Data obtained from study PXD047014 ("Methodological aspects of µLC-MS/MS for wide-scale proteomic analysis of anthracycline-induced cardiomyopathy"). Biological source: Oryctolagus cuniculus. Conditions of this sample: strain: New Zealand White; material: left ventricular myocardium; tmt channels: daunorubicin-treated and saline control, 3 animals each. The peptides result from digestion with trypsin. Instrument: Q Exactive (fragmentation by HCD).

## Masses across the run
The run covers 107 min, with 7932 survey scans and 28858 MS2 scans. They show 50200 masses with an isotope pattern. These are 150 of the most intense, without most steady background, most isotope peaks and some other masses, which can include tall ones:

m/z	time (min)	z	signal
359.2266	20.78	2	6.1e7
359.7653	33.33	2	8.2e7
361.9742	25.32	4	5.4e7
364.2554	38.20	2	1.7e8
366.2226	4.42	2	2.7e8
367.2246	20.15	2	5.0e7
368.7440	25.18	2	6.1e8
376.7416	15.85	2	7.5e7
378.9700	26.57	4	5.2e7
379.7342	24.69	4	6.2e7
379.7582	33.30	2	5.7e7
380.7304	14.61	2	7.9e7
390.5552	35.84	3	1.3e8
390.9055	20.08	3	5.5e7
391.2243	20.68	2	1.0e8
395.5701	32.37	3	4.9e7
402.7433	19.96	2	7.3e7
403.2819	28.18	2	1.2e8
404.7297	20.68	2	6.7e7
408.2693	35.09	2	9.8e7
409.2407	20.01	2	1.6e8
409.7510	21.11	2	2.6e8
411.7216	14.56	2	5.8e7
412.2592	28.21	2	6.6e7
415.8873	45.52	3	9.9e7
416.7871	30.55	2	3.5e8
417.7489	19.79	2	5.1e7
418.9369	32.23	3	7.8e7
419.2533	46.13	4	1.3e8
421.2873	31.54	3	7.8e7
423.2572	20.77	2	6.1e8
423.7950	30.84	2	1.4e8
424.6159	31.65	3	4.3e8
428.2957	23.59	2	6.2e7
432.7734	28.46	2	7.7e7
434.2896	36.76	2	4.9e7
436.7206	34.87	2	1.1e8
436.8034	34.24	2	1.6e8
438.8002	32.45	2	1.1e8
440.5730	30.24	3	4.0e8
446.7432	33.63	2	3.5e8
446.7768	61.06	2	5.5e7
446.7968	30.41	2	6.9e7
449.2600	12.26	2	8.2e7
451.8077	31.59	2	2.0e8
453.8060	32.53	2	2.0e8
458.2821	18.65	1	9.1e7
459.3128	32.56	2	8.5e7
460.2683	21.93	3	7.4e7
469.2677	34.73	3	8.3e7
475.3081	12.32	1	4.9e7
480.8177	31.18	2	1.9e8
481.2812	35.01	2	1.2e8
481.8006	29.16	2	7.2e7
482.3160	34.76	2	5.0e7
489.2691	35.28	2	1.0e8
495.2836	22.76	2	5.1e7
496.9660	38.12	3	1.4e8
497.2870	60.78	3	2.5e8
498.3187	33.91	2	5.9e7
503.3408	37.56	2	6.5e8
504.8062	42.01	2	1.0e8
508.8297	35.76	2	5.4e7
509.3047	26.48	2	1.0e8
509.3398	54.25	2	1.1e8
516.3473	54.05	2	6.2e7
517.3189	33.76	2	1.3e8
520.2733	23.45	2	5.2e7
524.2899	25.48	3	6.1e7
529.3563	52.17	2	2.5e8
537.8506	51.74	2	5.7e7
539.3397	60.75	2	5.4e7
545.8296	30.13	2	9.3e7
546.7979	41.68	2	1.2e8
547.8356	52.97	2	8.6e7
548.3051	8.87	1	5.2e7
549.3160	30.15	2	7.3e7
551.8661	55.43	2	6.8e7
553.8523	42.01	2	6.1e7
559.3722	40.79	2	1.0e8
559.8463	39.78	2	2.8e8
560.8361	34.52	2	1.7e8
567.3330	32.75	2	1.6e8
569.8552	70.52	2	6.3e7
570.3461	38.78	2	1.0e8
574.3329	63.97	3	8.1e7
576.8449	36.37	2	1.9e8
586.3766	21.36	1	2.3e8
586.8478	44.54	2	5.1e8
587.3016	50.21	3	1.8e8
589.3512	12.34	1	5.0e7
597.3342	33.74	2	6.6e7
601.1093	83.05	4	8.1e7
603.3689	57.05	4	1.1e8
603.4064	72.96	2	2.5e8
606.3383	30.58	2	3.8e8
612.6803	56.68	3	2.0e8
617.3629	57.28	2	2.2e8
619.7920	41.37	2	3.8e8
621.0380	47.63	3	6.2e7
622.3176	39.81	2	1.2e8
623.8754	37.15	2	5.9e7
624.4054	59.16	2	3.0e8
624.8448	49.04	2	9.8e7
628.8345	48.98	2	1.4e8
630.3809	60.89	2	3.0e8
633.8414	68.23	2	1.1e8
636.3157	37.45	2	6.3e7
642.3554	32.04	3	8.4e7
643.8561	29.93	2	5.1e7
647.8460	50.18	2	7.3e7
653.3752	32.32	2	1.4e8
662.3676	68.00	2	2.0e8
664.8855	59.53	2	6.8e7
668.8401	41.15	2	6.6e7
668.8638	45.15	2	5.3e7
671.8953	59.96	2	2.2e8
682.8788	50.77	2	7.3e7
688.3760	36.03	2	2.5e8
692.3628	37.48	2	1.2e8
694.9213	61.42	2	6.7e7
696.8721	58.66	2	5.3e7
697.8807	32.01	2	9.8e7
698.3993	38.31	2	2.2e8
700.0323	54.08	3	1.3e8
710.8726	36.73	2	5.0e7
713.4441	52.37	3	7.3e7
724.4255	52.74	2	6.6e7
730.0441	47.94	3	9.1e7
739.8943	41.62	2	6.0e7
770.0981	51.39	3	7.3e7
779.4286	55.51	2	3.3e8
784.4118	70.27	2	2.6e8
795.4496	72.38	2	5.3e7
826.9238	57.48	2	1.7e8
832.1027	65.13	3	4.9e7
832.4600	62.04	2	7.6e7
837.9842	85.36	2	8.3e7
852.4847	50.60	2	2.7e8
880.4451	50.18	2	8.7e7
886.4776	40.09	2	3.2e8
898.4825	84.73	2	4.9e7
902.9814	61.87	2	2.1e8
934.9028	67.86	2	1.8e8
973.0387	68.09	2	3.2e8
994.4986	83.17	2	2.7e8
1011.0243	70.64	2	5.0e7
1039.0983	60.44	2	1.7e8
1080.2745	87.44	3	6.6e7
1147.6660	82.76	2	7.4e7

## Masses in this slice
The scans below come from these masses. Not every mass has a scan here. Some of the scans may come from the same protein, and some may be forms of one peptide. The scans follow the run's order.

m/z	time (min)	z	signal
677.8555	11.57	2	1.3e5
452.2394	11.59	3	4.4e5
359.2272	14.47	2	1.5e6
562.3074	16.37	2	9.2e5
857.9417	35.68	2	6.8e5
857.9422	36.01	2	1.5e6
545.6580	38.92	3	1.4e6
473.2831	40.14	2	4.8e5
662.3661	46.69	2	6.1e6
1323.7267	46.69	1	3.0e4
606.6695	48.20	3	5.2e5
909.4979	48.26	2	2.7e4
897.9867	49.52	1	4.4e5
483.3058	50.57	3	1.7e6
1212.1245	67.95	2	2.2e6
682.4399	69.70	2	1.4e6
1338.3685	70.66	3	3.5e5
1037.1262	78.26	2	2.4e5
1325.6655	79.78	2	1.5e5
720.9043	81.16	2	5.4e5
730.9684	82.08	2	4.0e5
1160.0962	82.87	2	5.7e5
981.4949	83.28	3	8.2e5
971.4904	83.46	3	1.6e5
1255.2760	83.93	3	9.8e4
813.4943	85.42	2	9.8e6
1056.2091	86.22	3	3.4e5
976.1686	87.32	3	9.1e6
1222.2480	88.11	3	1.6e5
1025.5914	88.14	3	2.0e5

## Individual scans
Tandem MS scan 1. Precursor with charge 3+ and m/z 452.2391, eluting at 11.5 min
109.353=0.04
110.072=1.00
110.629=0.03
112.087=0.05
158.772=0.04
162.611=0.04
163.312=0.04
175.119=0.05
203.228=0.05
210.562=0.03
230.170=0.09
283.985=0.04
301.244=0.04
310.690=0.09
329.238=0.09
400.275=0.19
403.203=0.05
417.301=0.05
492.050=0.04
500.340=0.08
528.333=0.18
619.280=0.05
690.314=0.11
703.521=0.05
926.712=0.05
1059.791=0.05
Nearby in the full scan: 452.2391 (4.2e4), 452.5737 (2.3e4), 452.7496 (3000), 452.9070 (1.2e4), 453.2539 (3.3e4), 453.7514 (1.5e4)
Putative IDs:
1. (+229.16)-VAQHASENNR (prob. 0.99)
Source protein: Adenosine kinase (ADK, G1SY88)
Fragment annotation:
H immonium	110.07
b2+	400.28
b3+	528.33
y6+	690.31
cleaved tag	230.17
b1+	329.24
a3+	500.34
y3+	403.20
y5+	619.28
R-NH3 immonium	112.09
y1+	175.12
a1+	301.24

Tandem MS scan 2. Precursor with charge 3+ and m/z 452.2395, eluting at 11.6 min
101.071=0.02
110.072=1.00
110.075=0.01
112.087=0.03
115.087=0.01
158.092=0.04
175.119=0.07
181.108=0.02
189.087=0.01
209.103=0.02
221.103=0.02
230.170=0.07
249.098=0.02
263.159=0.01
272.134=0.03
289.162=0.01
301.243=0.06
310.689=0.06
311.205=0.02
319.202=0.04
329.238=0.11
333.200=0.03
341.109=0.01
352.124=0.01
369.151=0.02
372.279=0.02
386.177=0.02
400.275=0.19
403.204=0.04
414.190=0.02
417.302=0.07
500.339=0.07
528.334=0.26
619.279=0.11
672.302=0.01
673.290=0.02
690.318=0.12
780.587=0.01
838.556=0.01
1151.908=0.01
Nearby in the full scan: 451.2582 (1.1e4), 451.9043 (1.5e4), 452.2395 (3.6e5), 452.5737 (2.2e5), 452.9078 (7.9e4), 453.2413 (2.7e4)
Same precursor as scan 1 and at about the same time. The peaks in common include that scan's b1+, b2+, b3+, y1+, y3+, y5+ and y6+.
Putative IDs:
1. (+229.16)-VAQHASENNR (prob. 0.99)
Source protein: Adenosine kinase (ADK, G1SY88)
Fragment annotation:
H immonium	110.07
b3+	528.33
b2+	400.28
y6+	690.32
b1+	329.24
y5+	619.28
cleaved tag	230.17
a3+	500.34
y1+	175.12
a1+	301.24
y1-NH3+	158.09
y3+	403.20
b4++	333.20
R-NH3 immonium	112.09
y2-NH3+	272.13
internal-HA-CO	181.11
y3-NH3+	386.18
a2+	372.28
Q immonium	101.07
y7++	414.19
internal-HA	209.10
y6-NH3+	673.29
y2+	289.16
y6-H2O+	672.30

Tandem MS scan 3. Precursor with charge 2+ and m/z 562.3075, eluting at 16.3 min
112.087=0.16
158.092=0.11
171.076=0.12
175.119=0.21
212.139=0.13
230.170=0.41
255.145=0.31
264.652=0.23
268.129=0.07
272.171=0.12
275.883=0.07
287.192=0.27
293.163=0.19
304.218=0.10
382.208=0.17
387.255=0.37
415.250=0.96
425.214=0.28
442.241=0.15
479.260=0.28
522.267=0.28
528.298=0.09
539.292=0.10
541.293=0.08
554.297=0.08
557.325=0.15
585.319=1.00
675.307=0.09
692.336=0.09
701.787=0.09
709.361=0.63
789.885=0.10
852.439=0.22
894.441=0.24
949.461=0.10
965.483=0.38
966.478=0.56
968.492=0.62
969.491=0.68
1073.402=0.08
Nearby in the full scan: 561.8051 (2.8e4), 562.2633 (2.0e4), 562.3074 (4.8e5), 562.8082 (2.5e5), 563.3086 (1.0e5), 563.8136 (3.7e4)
Putative IDs:
1. (+229.16)-GQP(+15.99)GPP(+15.99)GPR (prob. 0.75)
Source protein: Collagen type V alpha 3 chain (COL5A3, A0A5F9CFJ2), if the peptide is right
Fragment annotation:
b4+	585.32
b2+	415.25
y7+	709.36
cleaved tag	230.17
a2+	387.26
y2-NH3+	255.15
y4-NH3+	425.21
y5-NH3+	522.27
b1+	287.19
b7+	852.44
y1+	175.12
R-NH3 immonium	112.09
y4+	442.24
a4+	557.33
internal-P(+15.99)G	171.08
y2+	272.17
y1-NH3+	158.09
y5+	539.29
y7-NH3+	692.34
b3+	528.30
internal-P(+15.99)GP	268.13

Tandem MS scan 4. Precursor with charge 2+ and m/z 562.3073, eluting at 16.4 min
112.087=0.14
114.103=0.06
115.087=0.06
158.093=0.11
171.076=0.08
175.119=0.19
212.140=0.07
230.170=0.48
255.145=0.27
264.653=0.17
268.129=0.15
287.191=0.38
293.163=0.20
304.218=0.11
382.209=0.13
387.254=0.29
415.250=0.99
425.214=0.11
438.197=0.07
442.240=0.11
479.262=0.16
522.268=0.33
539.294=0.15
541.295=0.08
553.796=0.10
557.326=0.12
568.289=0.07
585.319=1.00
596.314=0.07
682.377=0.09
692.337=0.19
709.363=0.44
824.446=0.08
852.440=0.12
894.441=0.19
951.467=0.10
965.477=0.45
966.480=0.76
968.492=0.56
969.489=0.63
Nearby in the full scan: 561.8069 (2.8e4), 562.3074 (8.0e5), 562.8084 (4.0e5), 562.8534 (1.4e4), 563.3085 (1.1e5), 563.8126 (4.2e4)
Putative IDs:
1. (+229.16)-GQP(+15.99)GPP(+15.99)GPR (prob. 0.75)
Source protein: Collagen type V alpha 3 chain (COL5A3, A0A5F9CFJ2), if the peptide is right
Fragment annotation:
b4+	585.32
b2+	415.25
cleaved tag	230.17
y7+	709.36
b1+	287.19
y5-NH3+	522.27
a2+	387.25
y2-NH3+	255.15
y1+	175.12
y7-NH3+	692.34
internal-P(+15.99)GP	268.13
y5+	539.29
R-NH3 immonium	112.09
a4+	557.33
b7+	852.44
y4-NH3+	425.21
y4+	442.24
y1-NH3+	158.09
prec-NH3++	553.80
b5+	682.38
internal-P(+15.99)G	171.08
a7+	824.45
y6+	596.31
internal-P(+15.99)GPP(+15.99)G	438.20
b4-NH3+	568.29

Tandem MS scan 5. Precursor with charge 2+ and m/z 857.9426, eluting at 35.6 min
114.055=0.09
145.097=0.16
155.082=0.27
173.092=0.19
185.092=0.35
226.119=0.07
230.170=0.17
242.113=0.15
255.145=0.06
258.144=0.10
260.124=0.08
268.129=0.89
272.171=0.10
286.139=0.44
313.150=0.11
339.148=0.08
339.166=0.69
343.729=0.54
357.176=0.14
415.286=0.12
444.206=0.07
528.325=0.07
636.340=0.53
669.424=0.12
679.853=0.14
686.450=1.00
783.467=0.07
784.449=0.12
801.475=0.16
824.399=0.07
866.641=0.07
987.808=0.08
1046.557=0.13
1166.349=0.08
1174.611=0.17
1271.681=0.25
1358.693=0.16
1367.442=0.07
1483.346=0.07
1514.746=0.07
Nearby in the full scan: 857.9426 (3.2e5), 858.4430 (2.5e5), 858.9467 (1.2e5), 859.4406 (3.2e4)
Putative IDs:
1. (+42.01)-AATASPGAGGMDGK(+229.16)PR (prob. 0.99)
Source protein: Mitochondrial 2-oxoglutarate/malate carrier protein (SLC25A11, G1SER3)
Fragment annotation:
y4+	686.45
b3-H2O+	268.13
b4-H2O+	339.17
y11++	636.34
b3+	286.14
b2+	185.09
internal-PG	155.08
y11+	1271.68
internal-AT	173.09
y10+	1174.61
cleaved tag	230.17
y5+	801.48
y12+	1358.69
internal-AT-CO	145.10
internal-SPG	242.11
b4+	357.18
y12++	679.85
y8+	1046.56
internal-GK(+229.16)	415.29
y4-NH3+	669.42
y5-NH3+	784.45
internal-ASPG	313.15
y2+	272.17
a3+	258.14
b1+	114.06
internal-TAS	260.12
y5-H2O+	783.47
b5+	444.21
internal-PGA	226.12
y2-NH3+	255.15

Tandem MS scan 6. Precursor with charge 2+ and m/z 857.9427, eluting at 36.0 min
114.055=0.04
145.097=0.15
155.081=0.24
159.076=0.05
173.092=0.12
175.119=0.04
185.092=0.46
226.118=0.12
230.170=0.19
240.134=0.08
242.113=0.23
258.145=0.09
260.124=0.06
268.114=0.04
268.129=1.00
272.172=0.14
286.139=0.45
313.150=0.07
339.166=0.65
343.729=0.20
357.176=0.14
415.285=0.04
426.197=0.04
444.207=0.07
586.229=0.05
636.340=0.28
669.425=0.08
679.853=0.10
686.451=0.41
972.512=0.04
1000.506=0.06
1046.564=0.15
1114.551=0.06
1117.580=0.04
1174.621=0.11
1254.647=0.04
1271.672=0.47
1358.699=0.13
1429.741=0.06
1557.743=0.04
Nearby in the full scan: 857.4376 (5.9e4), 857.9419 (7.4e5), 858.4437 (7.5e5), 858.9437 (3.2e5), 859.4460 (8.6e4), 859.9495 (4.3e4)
Same precursor as scan 5 and at about the same time. The peaks in common include scan 5's y2+, y4+, y8+, y10+, y11+, y11++, y12+ and y12++.
Putative IDs:
1. (+42.01)-AATASPGAGGMDGK(+229.16)PR (prob. 0.99)
Source protein: Mitochondrial 2-oxoglutarate/malate carrier protein (SLC25A11, G1SER3)
Fragment annotation:
b3-H2O+	268.13
b4-H2O+	339.17
y11+	1271.67
b2+	185.09
b3+	286.14
y4+	686.45
y11++	636.34
internal-PG	155.08
internal-SPG	242.11
cleaved tag	230.17
internal-AT-CO	145.10
y8+	1046.56
b4+	357.18
y2+	272.17
y12+	1358.70
internal-PGA	226.12
internal-AT	173.09
y10+	1174.62
y12++	679.85
a3+	258.15
y4-NH3+	669.43
internal-ASPG	313.15
b5+	444.21
internal-TAS	260.12
y13+	1429.74
internal-AS	159.08
internal-GK(+229.16)	415.29
b1+	114.06
y11-NH3+	1254.65
y7-NH3+	972.51
b5-H2O+	426.20
y1+	175.12

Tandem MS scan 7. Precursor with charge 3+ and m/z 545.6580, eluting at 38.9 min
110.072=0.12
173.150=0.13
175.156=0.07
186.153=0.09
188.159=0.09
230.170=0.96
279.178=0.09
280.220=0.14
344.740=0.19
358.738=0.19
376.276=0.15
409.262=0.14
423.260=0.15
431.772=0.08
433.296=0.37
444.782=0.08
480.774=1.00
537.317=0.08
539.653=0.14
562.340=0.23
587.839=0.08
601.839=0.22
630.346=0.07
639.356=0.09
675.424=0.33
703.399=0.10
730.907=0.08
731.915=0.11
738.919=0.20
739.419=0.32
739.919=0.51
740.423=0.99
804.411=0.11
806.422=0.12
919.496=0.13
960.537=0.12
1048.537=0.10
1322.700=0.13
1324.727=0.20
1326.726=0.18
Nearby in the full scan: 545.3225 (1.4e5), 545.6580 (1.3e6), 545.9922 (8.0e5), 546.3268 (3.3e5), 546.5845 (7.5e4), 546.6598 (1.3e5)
Putative IDs:
1. (+229.16)-K(+229.16)EEDLEGK(+229.16) (prob. 0.99)
Source protein: Heat shock protein 105 kDa (HSPH1, A0A5F9CER0)
Fragment annotation:
b4++	480.77
cleaved tag	230.17
y2+	433.30
y4+	675.42
y3+	562.34
b6++	601.84
b2++	358.74
y1+	376.28
b3++	423.26
prec-H2O+++	539.65
y6+	919.50
b4+	960.54
y7+	1048.54
b5++	537.32
b7++	630.35

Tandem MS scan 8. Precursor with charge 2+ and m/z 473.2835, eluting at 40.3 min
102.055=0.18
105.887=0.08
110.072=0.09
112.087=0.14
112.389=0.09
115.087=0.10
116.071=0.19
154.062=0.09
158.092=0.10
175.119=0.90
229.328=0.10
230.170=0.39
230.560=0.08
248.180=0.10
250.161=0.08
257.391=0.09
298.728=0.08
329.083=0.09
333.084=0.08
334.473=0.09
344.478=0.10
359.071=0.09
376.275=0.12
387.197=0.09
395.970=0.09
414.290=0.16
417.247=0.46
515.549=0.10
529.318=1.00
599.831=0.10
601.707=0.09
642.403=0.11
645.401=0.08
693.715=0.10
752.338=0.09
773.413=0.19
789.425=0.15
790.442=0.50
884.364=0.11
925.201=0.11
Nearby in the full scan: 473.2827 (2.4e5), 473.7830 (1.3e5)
Putative IDs: unidentified

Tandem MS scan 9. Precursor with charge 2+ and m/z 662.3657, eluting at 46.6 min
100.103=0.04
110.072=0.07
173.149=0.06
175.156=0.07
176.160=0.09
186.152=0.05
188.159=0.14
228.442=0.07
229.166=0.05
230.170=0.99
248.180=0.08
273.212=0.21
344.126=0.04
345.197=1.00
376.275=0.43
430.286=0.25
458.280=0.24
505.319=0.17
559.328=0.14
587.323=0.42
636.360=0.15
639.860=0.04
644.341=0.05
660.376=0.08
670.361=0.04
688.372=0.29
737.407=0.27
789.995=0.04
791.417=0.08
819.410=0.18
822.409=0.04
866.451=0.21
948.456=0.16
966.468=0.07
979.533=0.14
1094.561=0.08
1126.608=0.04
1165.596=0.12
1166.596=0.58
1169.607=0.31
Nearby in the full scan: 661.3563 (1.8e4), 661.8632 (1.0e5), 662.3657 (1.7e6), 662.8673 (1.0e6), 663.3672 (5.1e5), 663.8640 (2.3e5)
Putative IDs:
1. (+229.16)-N(+0.98)LTEMEK(+229.16) (prob. 0.99)
Source protein: Myosin motor domain-containing protein (A0A5F9CDF1)
Fragment annotation:
b1+	345.20
cleaved tag	230.17
y1+	376.28
b4+	688.37
a2+	430.29
b2+	458.28
y5+	866.45
b5+	819.41
y2+	505.32
b6+	948.46
y3+	636.36
b3+	559.33
y6+	979.53
a4+	660.38
a5+	791.42
b4-H2O+	670.36

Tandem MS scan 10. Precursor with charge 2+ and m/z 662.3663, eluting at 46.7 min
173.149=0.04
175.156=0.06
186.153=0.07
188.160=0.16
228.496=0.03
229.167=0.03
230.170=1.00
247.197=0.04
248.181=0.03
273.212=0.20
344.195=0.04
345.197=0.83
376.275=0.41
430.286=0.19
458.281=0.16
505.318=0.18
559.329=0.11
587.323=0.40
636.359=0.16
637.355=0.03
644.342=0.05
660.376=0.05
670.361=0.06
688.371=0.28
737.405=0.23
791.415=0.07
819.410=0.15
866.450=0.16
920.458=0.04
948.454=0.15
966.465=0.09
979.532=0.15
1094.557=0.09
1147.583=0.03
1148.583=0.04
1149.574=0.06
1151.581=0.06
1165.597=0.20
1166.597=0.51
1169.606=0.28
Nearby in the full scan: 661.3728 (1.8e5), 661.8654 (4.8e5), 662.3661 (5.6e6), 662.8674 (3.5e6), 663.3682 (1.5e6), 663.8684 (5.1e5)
The same precursor as scan 9 and at about the same time. Shared peaks include scan 9's b4+, b5+, b6+, y1+, y2+, y3+, y5+ and y6+.
Putative IDs:
1. (+229.16)-N(+0.98)LTEMEK(+229.16) (prob. 0.99)
Source protein: Myosin motor domain-containing protein (A0A5F9CDF1)
Fragment annotation:
cleaved tag	230.17
b1+	345.20
y1+	376.28
b4+	688.37
a2+	430.29
y2+	505.32
y3+	636.36
y5+	866.45
b2+	458.28
y6+	979.53
b6+	948.45
b5+	819.41
b3+	559.33
a5+	791.42
b4-H2O+	670.36
a4+	660.38
a6+	920.46

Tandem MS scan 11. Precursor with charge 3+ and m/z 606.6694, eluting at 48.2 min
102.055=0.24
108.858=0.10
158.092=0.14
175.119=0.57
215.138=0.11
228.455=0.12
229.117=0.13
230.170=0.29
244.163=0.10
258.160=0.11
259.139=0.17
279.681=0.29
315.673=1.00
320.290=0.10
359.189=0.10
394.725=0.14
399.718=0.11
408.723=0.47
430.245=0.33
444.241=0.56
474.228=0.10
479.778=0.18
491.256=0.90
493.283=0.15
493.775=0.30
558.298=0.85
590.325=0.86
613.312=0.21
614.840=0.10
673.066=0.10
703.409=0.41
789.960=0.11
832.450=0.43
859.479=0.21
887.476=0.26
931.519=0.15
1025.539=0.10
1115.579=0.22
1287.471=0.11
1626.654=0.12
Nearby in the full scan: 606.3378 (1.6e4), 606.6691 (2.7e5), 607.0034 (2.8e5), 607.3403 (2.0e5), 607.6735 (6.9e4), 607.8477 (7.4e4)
Putative IDs:
1. (+229.16)-REDVSAVEIVGGTTR (prob. 0.99)
Source protein: Heat shock protein 105 kDa (HSPH1, A0A5F9CER0)
Fragment annotation:
b3++	315.67
y5+	491.26
y6+	590.33
b8++	558.30
y1+	175.12
b6++	444.24
b5++	408.72
y8+	832.45
y7+	703.41
b7++	493.78
cleaved tag	230.17
b6+	887.48
E immonium	102.06
b8+	1115.58
a6+	859.48
b3-NH3+	613.31
y2-NH3+	259.14
y9+	931.52
y1-NH3+	158.09
internal-VE	229.12
b2++	258.16
b5-H2O++	399.72
b9++	614.84
y5-NH3+	474.23

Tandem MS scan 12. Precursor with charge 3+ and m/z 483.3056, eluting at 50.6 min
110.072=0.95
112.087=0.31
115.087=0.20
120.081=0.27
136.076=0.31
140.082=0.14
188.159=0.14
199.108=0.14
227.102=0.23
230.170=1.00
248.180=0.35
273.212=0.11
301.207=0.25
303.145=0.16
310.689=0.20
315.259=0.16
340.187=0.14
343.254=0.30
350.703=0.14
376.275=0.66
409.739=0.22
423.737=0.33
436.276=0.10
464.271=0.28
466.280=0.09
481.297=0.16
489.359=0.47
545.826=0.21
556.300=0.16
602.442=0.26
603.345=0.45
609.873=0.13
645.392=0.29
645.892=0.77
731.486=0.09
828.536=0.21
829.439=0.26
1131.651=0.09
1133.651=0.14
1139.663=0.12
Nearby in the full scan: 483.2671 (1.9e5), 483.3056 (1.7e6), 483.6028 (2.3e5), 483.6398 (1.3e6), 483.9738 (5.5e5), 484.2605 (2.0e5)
Putative IDs:
1. (+229.16)-AYRPELIK(+229.16) (prob. 0.99)
Source protein: D-aminoacyl-tRNA deacylase (DTD1, G1T0D8)
Fragment annotation:
cleaved tag	230.17
y1+	376.28
y2+	489.36
b3-NH3+	603.35
b5++	423.74
R-NH3 immonium	112.09
Y immonium	136.08
b2+	464.27
y3+	602.44
b5-NH3+	829.44
b1+	301.21
y5+	828.54
b3++	310.69
b4-NH3++	350.70
internal-PEL	340.19
a1+	273.21
a2+	436.28
y4+	731.49

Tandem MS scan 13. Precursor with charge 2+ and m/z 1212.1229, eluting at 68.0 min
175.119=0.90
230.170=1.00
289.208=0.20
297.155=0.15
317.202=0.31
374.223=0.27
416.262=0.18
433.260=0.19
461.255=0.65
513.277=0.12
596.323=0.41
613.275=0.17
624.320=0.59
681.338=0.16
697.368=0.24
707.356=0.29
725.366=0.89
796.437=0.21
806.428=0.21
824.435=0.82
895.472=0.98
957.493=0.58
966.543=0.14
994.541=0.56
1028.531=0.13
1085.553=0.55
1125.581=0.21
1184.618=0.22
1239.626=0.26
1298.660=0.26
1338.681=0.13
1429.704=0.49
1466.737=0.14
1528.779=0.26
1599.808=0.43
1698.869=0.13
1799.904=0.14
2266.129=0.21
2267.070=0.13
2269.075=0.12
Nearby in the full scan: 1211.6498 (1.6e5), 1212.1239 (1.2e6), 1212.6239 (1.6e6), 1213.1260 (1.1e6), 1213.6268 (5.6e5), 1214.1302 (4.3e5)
Putative IDs:
1. (+229.16)-SGSYTVAVMNVGAPAAGMNAAVR (prob. 0.99)
Source protein: ATP-dependent 6-phosphofructokinase, muscle type (PFKM, P00511)
Fragment annotation:
cleaved tag	230.17
b7+	895.47
y1+	175.12
b5+	725.37
b6+	824.44
b3+	461.26
b4+	624.32
y10+	957.49
b8+	994.54
y12+	1085.55
y15+	1429.70
y17+	1599.81
a4+	596.32
b1+	317.20
b5-H2O+	707.36
b2+	374.22
b10+	1239.63
y14+	1298.66
y16+	1528.78
a5+	697.37
y13+	1184.62
a6+	796.44
b9+	1125.58
b6-H2O+	806.43
a1+	289.21
a3+	433.26
y4+	416.26
internal-GAPA	297.16
b13+	1466.74
a8+	966.54
b11+	1338.68
y18+	1698.87
y11+	1028.53
y5-NH3+	513.28

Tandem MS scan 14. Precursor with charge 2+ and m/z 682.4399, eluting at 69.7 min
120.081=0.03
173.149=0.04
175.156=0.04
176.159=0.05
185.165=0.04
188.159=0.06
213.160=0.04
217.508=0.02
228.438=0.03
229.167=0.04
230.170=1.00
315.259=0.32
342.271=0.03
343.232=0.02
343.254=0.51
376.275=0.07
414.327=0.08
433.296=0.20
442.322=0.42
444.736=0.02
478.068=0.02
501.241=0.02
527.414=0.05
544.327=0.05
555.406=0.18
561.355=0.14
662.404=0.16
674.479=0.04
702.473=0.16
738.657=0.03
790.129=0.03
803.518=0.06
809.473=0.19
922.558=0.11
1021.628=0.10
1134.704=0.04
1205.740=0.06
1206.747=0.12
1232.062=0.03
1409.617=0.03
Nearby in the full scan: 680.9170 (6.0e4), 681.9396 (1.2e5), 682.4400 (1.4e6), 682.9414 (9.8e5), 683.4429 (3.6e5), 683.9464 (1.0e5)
Putative IDs:
1. (+229.16)-IVIFTQGK(+229.16) (prob. 0.99)
Source protein: Adenosine kinase (ADK, G1SY88)
Fragment annotation:
cleaved tag	230.17
b1+	343.25
b2+	442.32
a1+	315.26
y2+	433.30
y5+	809.47
b3+	555.41
y4+	662.40
b4+	702.47
y3+	561.36
y6+	922.56
y7+	1021.63
a2+	414.33
y1+	376.28
b5+	803.52
a3+	527.41
y3-NH3+	544.33
internal-VI-CO	185.17
a4+	674.48
internal-VI	213.16
F immonium	120.08

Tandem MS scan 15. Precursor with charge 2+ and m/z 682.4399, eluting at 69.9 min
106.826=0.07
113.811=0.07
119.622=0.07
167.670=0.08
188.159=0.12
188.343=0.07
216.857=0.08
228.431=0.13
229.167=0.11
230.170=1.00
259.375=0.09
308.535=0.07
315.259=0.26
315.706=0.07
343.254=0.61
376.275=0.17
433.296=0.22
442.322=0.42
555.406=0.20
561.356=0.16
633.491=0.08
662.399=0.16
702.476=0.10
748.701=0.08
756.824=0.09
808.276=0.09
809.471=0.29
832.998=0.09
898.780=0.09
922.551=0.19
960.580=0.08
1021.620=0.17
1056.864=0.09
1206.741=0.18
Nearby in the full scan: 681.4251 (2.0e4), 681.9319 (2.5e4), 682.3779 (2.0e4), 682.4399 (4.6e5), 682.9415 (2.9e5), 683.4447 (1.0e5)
The same precursor as scan 14 and at about the same time. The peaks in common include that scan's b4+, y1+, y2+, y3+, y4+, y5+, y6+ and y7+.
Putative IDs:
1. (+229.16)-IVIFTQGK(+229.16) (prob. 0.99)
Source protein: Adenosine kinase (ADK, G1SY88)
Fragment annotation:
cleaved tag	230.17
b1+	343.25
b2+	442.32
y5+	809.47
a1+	315.26
y2+	433.30
b3+	555.41
y6+	922.55
y7+	1021.62
y1+	376.28
y4+	662.40
y3+	561.36
b4+	702.48

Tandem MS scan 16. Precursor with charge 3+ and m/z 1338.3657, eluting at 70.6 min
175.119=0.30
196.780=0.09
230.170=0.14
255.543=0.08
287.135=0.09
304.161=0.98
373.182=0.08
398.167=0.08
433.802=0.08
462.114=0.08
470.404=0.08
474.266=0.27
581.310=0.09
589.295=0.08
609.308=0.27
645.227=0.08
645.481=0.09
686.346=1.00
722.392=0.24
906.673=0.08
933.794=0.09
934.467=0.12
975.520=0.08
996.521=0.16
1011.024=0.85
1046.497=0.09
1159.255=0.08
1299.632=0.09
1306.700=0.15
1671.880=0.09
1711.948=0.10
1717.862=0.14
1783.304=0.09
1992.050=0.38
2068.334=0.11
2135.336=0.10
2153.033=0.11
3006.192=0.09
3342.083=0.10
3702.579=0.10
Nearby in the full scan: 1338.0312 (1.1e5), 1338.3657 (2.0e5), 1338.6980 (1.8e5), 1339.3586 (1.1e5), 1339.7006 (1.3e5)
Putative IDs: not identified

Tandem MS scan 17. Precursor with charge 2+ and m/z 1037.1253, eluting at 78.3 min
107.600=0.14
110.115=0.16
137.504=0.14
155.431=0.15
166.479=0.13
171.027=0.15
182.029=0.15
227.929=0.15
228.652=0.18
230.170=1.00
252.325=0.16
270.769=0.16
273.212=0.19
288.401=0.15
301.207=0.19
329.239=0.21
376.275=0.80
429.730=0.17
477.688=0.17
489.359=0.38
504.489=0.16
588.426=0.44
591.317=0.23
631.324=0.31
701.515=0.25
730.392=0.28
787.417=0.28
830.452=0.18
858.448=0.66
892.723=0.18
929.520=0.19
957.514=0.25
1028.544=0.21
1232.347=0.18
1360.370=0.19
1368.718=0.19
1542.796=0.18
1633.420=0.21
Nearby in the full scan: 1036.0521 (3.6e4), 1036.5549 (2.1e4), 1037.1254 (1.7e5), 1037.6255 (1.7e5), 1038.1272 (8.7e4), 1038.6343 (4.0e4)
Putative IDs:
1. (+229.16)-AENSVGAVASSAVLVIK(+229.16) (prob. 0.99)
Source protein: Titin (D0VWS0)
Fragment annotation:
cleaved tag	230.17
y1+	376.28
b7+	858.45
y3+	588.43
y2+	489.36
b4+	631.32
b5+	730.39
b6+	787.42
b8+	957.51
y4+	701.52
b9+	1028.54
a1+	273.21
a8+	929.52
b1+	301.21
a7+	830.45

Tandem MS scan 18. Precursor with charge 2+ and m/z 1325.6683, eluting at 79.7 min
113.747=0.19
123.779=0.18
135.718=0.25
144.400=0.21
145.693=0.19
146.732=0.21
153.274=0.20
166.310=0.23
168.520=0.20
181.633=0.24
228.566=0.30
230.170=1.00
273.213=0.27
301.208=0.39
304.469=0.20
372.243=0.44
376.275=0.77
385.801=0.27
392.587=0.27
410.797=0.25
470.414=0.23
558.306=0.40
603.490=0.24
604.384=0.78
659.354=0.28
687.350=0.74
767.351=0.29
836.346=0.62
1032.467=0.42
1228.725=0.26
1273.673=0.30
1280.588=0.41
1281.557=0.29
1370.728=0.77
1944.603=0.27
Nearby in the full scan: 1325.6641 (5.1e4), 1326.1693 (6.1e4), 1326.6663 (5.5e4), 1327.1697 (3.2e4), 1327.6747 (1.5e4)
Putative IDs:
1. (+229.16)-AAGEEC(+45.99)PVFTPPGGETLDEVK(+229.16) (prob. 0.99)
Source protein: Fructose-2,6-bisphosphatase TIGAR (TIGAR, G1SGH3)
Fragment annotation:
cleaved tag	230.17
y3+	604.38
y1+	376.28
y11+	1370.73
b5+	687.35
b6+	836.35
b2+	372.24
b8+	1032.47
b10+	1280.59
b4+	558.31
b1+	301.21
y10+	1273.67
a5+	659.35
a1+	273.21

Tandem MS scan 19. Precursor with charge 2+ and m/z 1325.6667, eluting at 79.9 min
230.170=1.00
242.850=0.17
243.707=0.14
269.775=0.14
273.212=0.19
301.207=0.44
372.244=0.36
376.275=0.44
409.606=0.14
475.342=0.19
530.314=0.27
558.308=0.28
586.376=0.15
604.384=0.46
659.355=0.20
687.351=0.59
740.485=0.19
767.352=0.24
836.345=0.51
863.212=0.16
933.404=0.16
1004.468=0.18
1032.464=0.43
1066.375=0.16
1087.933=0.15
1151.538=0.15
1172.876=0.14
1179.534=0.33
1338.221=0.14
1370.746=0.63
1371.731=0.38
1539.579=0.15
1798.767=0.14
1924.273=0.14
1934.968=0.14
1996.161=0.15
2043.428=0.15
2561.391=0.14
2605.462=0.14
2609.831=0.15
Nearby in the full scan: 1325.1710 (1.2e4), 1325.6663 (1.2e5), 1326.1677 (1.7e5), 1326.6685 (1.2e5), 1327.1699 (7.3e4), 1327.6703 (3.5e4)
Same precursor as scan 18 and at about the same time. The peaks in common include scan 18's b2+, b4+, b5+, b6+, b8+, y1+, y3+ and y11+.
Putative IDs:
1. (+229.16)-AAGEEC(+45.99)PVFTPPGGETLDEVK(+229.16) (prob. 0.99)
Source protein: Fructose-2,6-bisphosphatase TIGAR (TIGAR, G1SGH3)
Fragment annotation:
cleaved tag	230.17
y11+	1370.75
b5+	687.35
b6+	836.35
y3+	604.38
y1+	376.28
b1+	301.21
b8+	1032.46
b2+	372.24
b9+	1179.53
b4+	558.31
a4+	530.31
a5+	659.36
y2+	475.34
a1+	273.21
a8+	1004.47
b7+	933.40
y3-H2O+	586.38
a9+	1151.54

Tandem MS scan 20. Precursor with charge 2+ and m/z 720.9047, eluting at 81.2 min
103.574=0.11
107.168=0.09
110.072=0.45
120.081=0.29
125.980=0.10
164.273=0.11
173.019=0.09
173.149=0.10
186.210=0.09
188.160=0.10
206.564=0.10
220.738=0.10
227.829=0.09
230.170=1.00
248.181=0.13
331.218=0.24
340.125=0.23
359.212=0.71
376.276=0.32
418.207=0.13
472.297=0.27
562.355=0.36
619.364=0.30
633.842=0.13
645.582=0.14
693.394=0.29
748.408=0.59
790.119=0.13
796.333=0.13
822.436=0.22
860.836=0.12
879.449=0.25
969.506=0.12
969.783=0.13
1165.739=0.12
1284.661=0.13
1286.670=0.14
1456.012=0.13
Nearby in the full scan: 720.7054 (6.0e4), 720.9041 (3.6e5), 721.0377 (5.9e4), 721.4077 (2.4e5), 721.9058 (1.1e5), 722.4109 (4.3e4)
Putative IDs:
1. (+229.16)-ELFEMWK(+229.16) (prob. 0.99)
Source protein: Large ribosomal subunit protein mL44 (MRPL44, G1T5L3)
Fragment annotation:
cleaved tag	230.17
b1+	359.21
b4+	748.41
y2+	562.36
y1+	376.28
b3+	619.36
y3+	693.39
F immonium	120.08
b2+	472.30
b5+	879.45
a1+	331.22
y4+	822.44
y5+	969.51

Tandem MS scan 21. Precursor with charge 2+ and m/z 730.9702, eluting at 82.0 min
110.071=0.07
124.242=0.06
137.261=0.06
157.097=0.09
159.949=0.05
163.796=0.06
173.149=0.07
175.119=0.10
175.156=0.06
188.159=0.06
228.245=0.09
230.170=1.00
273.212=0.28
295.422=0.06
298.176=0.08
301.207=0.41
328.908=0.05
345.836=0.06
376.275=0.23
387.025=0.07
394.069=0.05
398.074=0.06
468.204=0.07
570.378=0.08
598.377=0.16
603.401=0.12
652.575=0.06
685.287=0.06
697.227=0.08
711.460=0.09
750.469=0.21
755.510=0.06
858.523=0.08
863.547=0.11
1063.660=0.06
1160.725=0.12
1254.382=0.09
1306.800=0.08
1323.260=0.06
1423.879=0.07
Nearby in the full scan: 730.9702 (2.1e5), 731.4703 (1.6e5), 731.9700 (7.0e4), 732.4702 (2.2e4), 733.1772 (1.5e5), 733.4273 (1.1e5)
Putative IDs:
1. (+229.16)-APSLLFNLK(+229.16) (prob. 0.99)
Source protein: Chromosome 10 open reading frame 71 (C10orf71, G1T7K7)
Fragment annotation:
cleaved tag	230.17
b1+	301.21
a1+	273.21
y1+	376.28
y4+	750.47
b4+	598.38
y8+	1160.73
y3+	603.40
y5+	863.55
b5+	711.46
internal-PSL	298.18
a4+	570.38
b6+	858.52
y7+	1063.66

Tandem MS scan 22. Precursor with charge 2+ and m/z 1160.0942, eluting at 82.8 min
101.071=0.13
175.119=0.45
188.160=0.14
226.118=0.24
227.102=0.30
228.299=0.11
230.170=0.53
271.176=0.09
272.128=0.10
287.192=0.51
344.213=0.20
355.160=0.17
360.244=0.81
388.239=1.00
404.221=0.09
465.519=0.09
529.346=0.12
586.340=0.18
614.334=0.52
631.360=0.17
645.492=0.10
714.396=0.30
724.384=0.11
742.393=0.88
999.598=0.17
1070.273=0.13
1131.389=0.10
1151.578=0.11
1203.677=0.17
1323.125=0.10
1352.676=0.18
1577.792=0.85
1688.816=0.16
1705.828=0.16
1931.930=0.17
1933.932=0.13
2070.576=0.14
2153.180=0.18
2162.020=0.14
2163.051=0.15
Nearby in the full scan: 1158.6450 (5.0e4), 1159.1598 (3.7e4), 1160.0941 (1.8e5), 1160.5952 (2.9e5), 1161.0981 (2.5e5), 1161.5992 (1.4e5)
Putative IDs:
1. (+229.16)-GTPEQPQC(+45.99)GFSNAVVQILR (prob. 0.99)
Source protein: Glutaredoxin-related protein 5, mitochondrial (GLRX5, G1T3R1)
Fragment annotation:
b2+	388.24
b5+	742.39
y14+	1577.79
a2+	360.24
cleaved tag	230.17
b4+	614.33
b1+	287.19
y1+	175.12
a5+	714.40
internal-PE	227.10
internal-QP	226.12
a4+	586.34
y12+	1352.68
internal-PEQ	355.16
y17+	1931.93
y11+	1203.68
y9+	999.60
y15-NH3+	1688.82
Q immonium	101.07
y4+	529.35
b5-H2O+	724.38
prec-NH3++	1151.58
y2-NH3+	271.18

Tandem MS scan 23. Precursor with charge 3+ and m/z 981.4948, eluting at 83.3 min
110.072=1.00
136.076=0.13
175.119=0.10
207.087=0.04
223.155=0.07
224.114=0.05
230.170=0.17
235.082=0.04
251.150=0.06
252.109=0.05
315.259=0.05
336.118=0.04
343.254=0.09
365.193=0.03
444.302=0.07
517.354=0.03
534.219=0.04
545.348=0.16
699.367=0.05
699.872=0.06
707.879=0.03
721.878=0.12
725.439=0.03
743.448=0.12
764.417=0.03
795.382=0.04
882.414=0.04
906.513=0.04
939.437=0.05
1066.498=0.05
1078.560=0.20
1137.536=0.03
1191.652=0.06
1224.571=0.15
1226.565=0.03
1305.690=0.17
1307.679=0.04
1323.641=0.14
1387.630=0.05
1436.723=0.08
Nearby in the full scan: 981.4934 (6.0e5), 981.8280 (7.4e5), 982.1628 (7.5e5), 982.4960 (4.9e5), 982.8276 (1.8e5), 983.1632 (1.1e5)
Putative IDs:
1. (+229.16)-LTTPTYGDLNHLVSATM(+15.99)SGVTTC(+45.99)LR (prob. 0.99)
Source protein: Tubulin beta chain (TUBB, G1SH05)
Fragment annotation:
H immonium	110.07
b8+	1078.56
b10+	1305.69
cleaved tag	230.17
b3+	545.35
y12-CH4SO+	1224.57
y13-CH4SO+	1323.64
Y immonium	136.08
b5+	743.45
b11++	721.88
y1+	175.12
b1+	343.25
y14-CH4SO+	1436.72
b2+	444.30
internal-HL-CO	223.16
b9+	1191.65
internal-HL	251.15
a1+	315.26
internal-NH-CO	224.11
internal-NH	252.11
y10-CH4SO+	1066.50
y13+	1387.63
b6+	906.51
internal-YGD	336.12
y8+	882.41
internal-PTYGD	534.22
y7+	795.38
a3+	517.35
b5-H2O+	725.44
y11-CH4SO+	1137.54
internal-LNH	365.19

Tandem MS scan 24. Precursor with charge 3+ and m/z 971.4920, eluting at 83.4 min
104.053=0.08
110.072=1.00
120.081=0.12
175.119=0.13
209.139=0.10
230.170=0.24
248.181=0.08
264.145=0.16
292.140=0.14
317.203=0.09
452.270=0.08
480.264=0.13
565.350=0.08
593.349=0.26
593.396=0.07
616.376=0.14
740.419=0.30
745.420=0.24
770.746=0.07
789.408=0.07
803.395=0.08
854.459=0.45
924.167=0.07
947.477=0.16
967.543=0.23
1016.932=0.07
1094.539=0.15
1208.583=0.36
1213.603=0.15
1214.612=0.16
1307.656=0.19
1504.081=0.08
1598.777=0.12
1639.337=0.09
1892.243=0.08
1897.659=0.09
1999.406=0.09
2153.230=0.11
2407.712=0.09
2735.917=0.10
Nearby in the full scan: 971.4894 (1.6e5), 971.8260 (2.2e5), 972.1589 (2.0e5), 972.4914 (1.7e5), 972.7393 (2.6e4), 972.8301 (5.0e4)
Putative IDs:
1. (+229.16)-SYLFNIMDTPGHVNFSDEVTAGLR (prob. 0.99)
Source protein: a variant or close relative of Elongation factor 2 (EEF2, P55823)
Fragment annotation:
H immonium	110.07
b5+	854.46
y11+	1208.58
b4+	740.42
b3+	593.35
y7+	745.42
cleaved tag	230.17
b6+	967.54
y12+	1307.66
b8+ isotope	1214.61
y9+	947.48
y10+	1094.54
b8+	1213.60
y6+	616.38
internal-PGH	292.14
y1+	175.12
b2+	480.26
F immonium	120.08
y15+	1598.78
b1+	317.20
b12++	803.40
a3+	565.35
M immonium	104.05
a2+	452.27

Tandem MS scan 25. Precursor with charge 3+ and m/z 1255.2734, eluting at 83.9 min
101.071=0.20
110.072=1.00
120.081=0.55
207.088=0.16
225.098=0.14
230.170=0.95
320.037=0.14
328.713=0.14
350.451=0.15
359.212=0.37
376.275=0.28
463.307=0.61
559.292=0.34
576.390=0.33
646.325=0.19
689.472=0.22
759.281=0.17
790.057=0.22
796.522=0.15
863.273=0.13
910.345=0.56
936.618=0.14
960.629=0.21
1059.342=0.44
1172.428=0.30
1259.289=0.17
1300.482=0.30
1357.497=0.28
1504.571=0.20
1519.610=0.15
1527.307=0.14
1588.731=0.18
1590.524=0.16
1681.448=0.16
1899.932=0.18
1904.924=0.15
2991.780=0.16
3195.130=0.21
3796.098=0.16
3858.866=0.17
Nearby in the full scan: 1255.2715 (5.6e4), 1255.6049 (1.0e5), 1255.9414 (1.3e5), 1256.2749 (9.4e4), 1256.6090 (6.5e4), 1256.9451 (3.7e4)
Putative IDs:
1. (+229.16)-EAESC(+45.99)DC(+45.99)LQGFQLTHSLGGGTGSGM(+15.99)GTLLISK(+229.16) (prob. 0.90)
Source protein: Tubulin beta chain (TUBB, G1SH05)
Fragment annotation:
H immonium	110.07
cleaved tag	230.17
y2+	463.31
b6+	910.35
F immonium	120.08
b7+	1059.34
b1+	359.21
b3+	559.29
y3+	576.39
b8+	1172.43
b9+	1300.48
y1+	376.28
b10+	1357.50
y4+	689.47
y7+	960.63
b11+	1504.57
Q immonium	101.07
b4+	646.33
internal-HS-H2O	207.09
internal-HS	225.10

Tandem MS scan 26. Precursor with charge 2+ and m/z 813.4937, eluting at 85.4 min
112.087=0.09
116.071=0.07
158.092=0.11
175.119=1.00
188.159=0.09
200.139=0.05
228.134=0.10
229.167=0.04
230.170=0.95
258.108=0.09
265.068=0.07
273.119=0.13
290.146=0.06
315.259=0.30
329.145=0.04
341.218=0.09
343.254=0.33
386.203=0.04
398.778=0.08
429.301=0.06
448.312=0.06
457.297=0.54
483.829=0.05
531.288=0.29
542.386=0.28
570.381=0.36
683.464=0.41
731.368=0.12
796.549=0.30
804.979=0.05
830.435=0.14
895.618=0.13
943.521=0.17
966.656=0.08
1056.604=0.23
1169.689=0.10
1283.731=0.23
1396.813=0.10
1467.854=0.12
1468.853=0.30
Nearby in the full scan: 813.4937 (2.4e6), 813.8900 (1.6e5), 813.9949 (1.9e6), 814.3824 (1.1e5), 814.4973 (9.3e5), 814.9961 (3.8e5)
Putative IDs:
1. (+229.16)-LNIIIVAEGAIDR (prob. 0.99)
Source protein: ATP-dependent 6-phosphofructokinase, muscle type (PFKM, P00511)
Fragment annotation:
y1+	175.12
cleaved tag	230.17
b2+	457.30
b4+	683.46
b3+	570.38
b1+	343.25
b5+	796.55
a1+	315.26
y5+	531.29
a3+	542.39
y12+	1283.73
y10+	1056.60
y9+	943.52
y8+	830.44
b6+	895.62
y2-NH3+	273.12
y7+	731.37
y1-NH3+	158.09
y11+	1169.69
internal-NI	228.13
internal-NII	341.22
R-NH3 immonium	112.09
internal-AEG	258.11
b7+	966.66
a2+	429.30
y2+	290.15
prec-NH3++	804.98
internal-NI-CO	200.14
internal-AEGA	329.15
y3-NH3+	386.20

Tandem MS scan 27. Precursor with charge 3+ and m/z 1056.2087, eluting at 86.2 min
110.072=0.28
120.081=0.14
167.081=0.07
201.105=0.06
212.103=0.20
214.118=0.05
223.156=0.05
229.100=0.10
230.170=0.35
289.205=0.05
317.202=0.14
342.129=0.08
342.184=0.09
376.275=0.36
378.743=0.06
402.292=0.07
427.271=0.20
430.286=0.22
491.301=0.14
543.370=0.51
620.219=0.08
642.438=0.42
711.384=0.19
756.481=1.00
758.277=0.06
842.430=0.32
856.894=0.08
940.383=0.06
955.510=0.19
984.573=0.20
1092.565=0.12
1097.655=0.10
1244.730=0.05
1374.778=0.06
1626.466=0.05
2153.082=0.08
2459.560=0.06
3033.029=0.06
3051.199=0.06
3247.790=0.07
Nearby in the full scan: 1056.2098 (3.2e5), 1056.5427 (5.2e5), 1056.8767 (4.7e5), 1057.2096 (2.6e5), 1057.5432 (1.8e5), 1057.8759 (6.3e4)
Putative IDs:
1. (+229.16)-SLLVNPMLFPNPEDYDHLMGYDK(+229.16) (prob. 0.99)
Source protein: Lymphocyte antigen 96 (TMEM70, A0A5F9CW20)
Fragment annotation:
b5+	756.48
b3+	543.37
b4+	642.44
y1+	376.28
cleaved tag	230.17
y5+	842.43
H immonium	110.07
b2+	430.29
internal-NP	212.10
b7+	984.57
y4+	711.38
y6+	955.51
y2+	491.30
F immonium	120.08
b1+	317.20
y7+	1092.57
internal-PM	229.10
b8+	1097.66
internal-PML	342.18
internal-PED	342.13
internal-PEDYD	620.22
a2+	402.29
internal-PM-CO	201.11
a1+	289.21
internal-VN	214.12
b9+	1244.73

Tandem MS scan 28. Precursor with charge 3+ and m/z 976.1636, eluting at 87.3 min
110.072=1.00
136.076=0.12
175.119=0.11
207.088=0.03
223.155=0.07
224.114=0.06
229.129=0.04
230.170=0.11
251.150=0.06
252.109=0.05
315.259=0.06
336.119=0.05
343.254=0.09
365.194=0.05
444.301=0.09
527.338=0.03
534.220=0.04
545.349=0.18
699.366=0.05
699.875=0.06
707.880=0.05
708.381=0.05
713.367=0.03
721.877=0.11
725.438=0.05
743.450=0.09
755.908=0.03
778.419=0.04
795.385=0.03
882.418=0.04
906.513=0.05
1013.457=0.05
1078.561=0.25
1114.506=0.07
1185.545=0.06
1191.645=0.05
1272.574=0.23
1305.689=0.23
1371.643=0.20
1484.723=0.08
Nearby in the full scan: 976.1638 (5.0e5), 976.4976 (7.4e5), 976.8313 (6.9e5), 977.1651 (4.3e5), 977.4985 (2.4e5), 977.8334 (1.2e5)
Relative to scan 23, the neutral mass is about 15.99 Da lighter. Shared peaks include that scan's b6+, b8+, b9+, b10+, b11++, y1+, y7+ and y8+. Moved by the same mass: scan 23's y13+ to 1371.64.
Putative IDs:
1. (+229.16)-LTTPTYGDLNHLVSATMSGVTTC(+45.99)LR (prob. 0.99)
Source protein: Tubulin beta chain (TUBB, G1SH05)
Fragment annotation:
H immonium	110.07
b8+	1078.56
b10+	1305.69
y12+	1272.57
y13+	1371.64
b3+	545.35
Y immonium	136.08
y1+	175.12
b11++	721.88
cleaved tag	230.17
b5+	743.45
b1+	343.25
b2+	444.30
y14+	1484.72
internal-HL-CO	223.16
y10+	1114.51
internal-NH-CO	224.11
internal-HL	251.15
a1+	315.26
y11+	1185.55
internal-YGD	336.12
b6+	906.51
y9+	1013.46
internal-NH	252.11
internal-LNH	365.19
b9+	1191.65
b5-H2O+	725.44
y8+	882.42
internal-PTYGD	534.22
b12++	778.42
y7+	795.39
b11-NH3++	713.37
b3-H2O+	527.34

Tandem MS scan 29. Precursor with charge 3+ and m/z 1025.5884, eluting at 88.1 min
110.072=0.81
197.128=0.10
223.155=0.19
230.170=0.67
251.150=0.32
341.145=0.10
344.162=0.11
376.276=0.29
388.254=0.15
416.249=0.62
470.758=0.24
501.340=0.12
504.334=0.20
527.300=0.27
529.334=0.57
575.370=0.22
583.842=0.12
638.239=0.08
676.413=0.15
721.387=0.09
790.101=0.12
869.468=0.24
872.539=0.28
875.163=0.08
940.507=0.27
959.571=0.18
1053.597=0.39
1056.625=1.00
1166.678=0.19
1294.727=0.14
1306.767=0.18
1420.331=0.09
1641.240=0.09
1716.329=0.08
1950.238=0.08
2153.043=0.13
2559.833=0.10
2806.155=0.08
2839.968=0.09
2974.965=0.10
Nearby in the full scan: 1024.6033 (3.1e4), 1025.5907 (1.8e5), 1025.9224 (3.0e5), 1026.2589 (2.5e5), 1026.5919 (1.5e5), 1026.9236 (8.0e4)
Putative IDs:
1. (+229.16)-WLPAGDALLQM(+15.99)ITIHLPSPVTAQK(+229.16) (prob. 0.99)
Source protein: Elongation factor 2 (EEF2, P55823)
Fragment annotation:
y8+	1056.63
H immonium	110.07
cleaved tag	230.17
b1+	416.25
b2+	529.33
b8+	1053.60
internal-IH	251.15
y1+	376.28
y6+	872.54
b7+	940.51
b6+	869.47
y3+	575.37
y2+	504.33
internal-IH-CO	223.16
b9+	1166.68
y7+	959.57
y10+	1306.77
y4+	676.41
b10+	1294.73
a2+	501.34
internal-PAGD	341.15
internal-PV	197.13

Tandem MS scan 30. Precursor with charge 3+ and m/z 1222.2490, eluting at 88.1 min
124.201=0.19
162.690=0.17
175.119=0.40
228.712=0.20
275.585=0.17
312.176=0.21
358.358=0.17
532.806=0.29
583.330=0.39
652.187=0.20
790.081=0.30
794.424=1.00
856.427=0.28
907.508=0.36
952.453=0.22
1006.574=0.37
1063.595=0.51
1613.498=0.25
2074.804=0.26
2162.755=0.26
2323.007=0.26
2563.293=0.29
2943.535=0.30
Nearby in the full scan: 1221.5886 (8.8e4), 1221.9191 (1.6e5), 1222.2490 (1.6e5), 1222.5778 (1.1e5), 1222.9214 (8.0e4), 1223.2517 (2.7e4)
Putative IDs:
1. (+229.16)-SSYLNIVGLVGSIDN(+0.98)DFC(+45.99)GTDM(+15.99)TIGTDSALHR isolated at M+1 (prob. 0.55)
2. (+229.16)-SSYLNIVGLVGSIDNDFC(+45.99)GTDM(+15.99)TIGTDSALHR isolated at M+2 (prob. 0.30)
Source protein: ATP-dependent 6-phosphofructokinase, muscle type (PFKM, P00511)
Fragment annotation under the best match:
b5+	794.42
b8+	1063.60
y1+	175.12
y5+	583.33
b7+	1006.57
b6+	907.51
y8+	856.43
y2+	312.18

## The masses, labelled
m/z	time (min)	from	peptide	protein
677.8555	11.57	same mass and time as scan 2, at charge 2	(+229.16)-VAQHASENNR	ADK
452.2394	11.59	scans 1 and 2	(+229.16)-VAQHASENNR	ADK
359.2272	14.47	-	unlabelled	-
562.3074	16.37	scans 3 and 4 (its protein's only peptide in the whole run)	(+229.16)-GQP(+15.99)GPP(+15.99)GPR (uncertain)	COL5A3, if the peptide is right (rests on one peptide)
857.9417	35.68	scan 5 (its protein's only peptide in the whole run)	(+42.01)-AATASPGAGGMDGK(+229.16)PR	SLC25A11 (rests on one peptide)
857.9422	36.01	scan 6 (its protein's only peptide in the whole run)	(+42.01)-AATASPGAGGMDGK(+229.16)PR	SLC25A11 (rests on one peptide)
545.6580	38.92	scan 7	(+229.16)-K(+229.16)EEDLEGK(+229.16)	HSPH1
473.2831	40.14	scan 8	unlabelled	-
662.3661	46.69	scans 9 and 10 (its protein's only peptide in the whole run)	(+229.16)-N(+0.98)LTEMEK(+229.16)	Myosin motor domain-containing protein (A0A5F9CDF1) (rests on one peptide)
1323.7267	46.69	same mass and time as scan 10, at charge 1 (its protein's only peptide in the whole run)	(+229.16)-N(+0.98)LTEMEK(+229.16)	Myosin motor domain-containing protein (A0A5F9CDF1) (rests on one peptide)
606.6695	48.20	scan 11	(+229.16)-REDVSAVEIVGGTTR	HSPH1
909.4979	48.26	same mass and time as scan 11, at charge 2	(+229.16)-REDVSAVEIVGGTTR	HSPH1
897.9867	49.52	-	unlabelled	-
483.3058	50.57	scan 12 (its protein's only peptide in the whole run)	(+229.16)-AYRPELIK(+229.16)	DTD1 (rests on one peptide)
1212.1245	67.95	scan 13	(+229.16)-SGSYTVAVMNVGAPAAGMNAAVR	PFKM
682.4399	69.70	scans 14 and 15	(+229.16)-IVIFTQGK(+229.16)	ADK
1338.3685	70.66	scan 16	unlabelled	-
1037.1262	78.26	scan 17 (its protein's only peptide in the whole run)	(+229.16)-AENSVGAVASSAVLVIK(+229.16)	Titin (D0VWS0) (rests on one peptide)
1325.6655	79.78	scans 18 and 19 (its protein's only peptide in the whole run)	(+229.16)-AAGEEC(+45.99)PVFTPPGGETLDEVK(+229.16)	TIGAR (rests on one peptide)
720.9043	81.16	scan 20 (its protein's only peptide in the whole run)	(+229.16)-ELFEMWK(+229.16)	MRPL44 (rests on one peptide)
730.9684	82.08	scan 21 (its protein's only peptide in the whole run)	(+229.16)-APSLLFNLK(+229.16)	C10orf71 (rests on one peptide)
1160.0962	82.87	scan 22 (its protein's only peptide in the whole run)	(+229.16)-GTPEQPQC(+45.99)GFSNAVVQILR	GLRX5 (rests on one peptide)
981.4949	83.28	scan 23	(+229.16)-LTTPTYGDLNHLVSATM(+15.99)SGVTTC(+45.99)LR	TUBB
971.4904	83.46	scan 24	(+229.16)-SYLFNIMDTPGHVNFSDEVTAGLR	a variant or close relative of EEF2
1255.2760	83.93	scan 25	(+229.16)-EAESC(+45.99)DC(+45.99)LQGFQLTHSLGGGTGSGM(+15.99)GTLLISK(+229.16)	TUBB
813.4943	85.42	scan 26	(+229.16)-LNIIIVAEGAIDR	PFKM
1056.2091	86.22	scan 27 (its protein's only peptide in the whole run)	(+229.16)-SLLVNPMLFPNPEDYDHLMGYDK(+229.16)	TMEM70 (rests on one peptide)
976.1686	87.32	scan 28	(+229.16)-LTTPTYGDLNHLVSATMSGVTTC(+45.99)LR	TUBB
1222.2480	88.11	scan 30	(+229.16)-SSYLNIVGLVGSIDN(+0.98)DFC(+45.99)GTDM(+15.99)TIGTDSALHR isolated at M+1 (uncertain)	PFKM
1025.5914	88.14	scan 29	(+229.16)-WLPAGDALLQM(+15.99)ITIHLPSPVTAQK(+229.16)	EEF2

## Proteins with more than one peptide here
- Scans 1, 2, 14 and 15: 2 peptides of Adenosine kinase (ADK, G1SY88). These scans cover residues 199-208 and 278-285 of its 362 residues.
- Scans 7 and 11: 2 peptides of Heat shock protein 105 kDa (HSPH1, A0A5F9CER0). These scans cover residues 332-346 and 825-832 of its 869 residues.
- Scans 13, 26 and 30: 3 peptides of ATP-dependent 6-phosphofructokinase, muscle type (PFKM, P00511). These scans cover residues 153-184, 257-269 and 398-420 of its 780 residues.
- Scans 23, 25 and 28: 2 peptides of Tubulin beta chain (TUBB, G1SH05). These scans cover residues 123-154 and 217-241 of its 444 residues.
- Scans 24 and 29: 2 peptides of Elongation factor 2 (EEF2, P55823) or of its close relatives.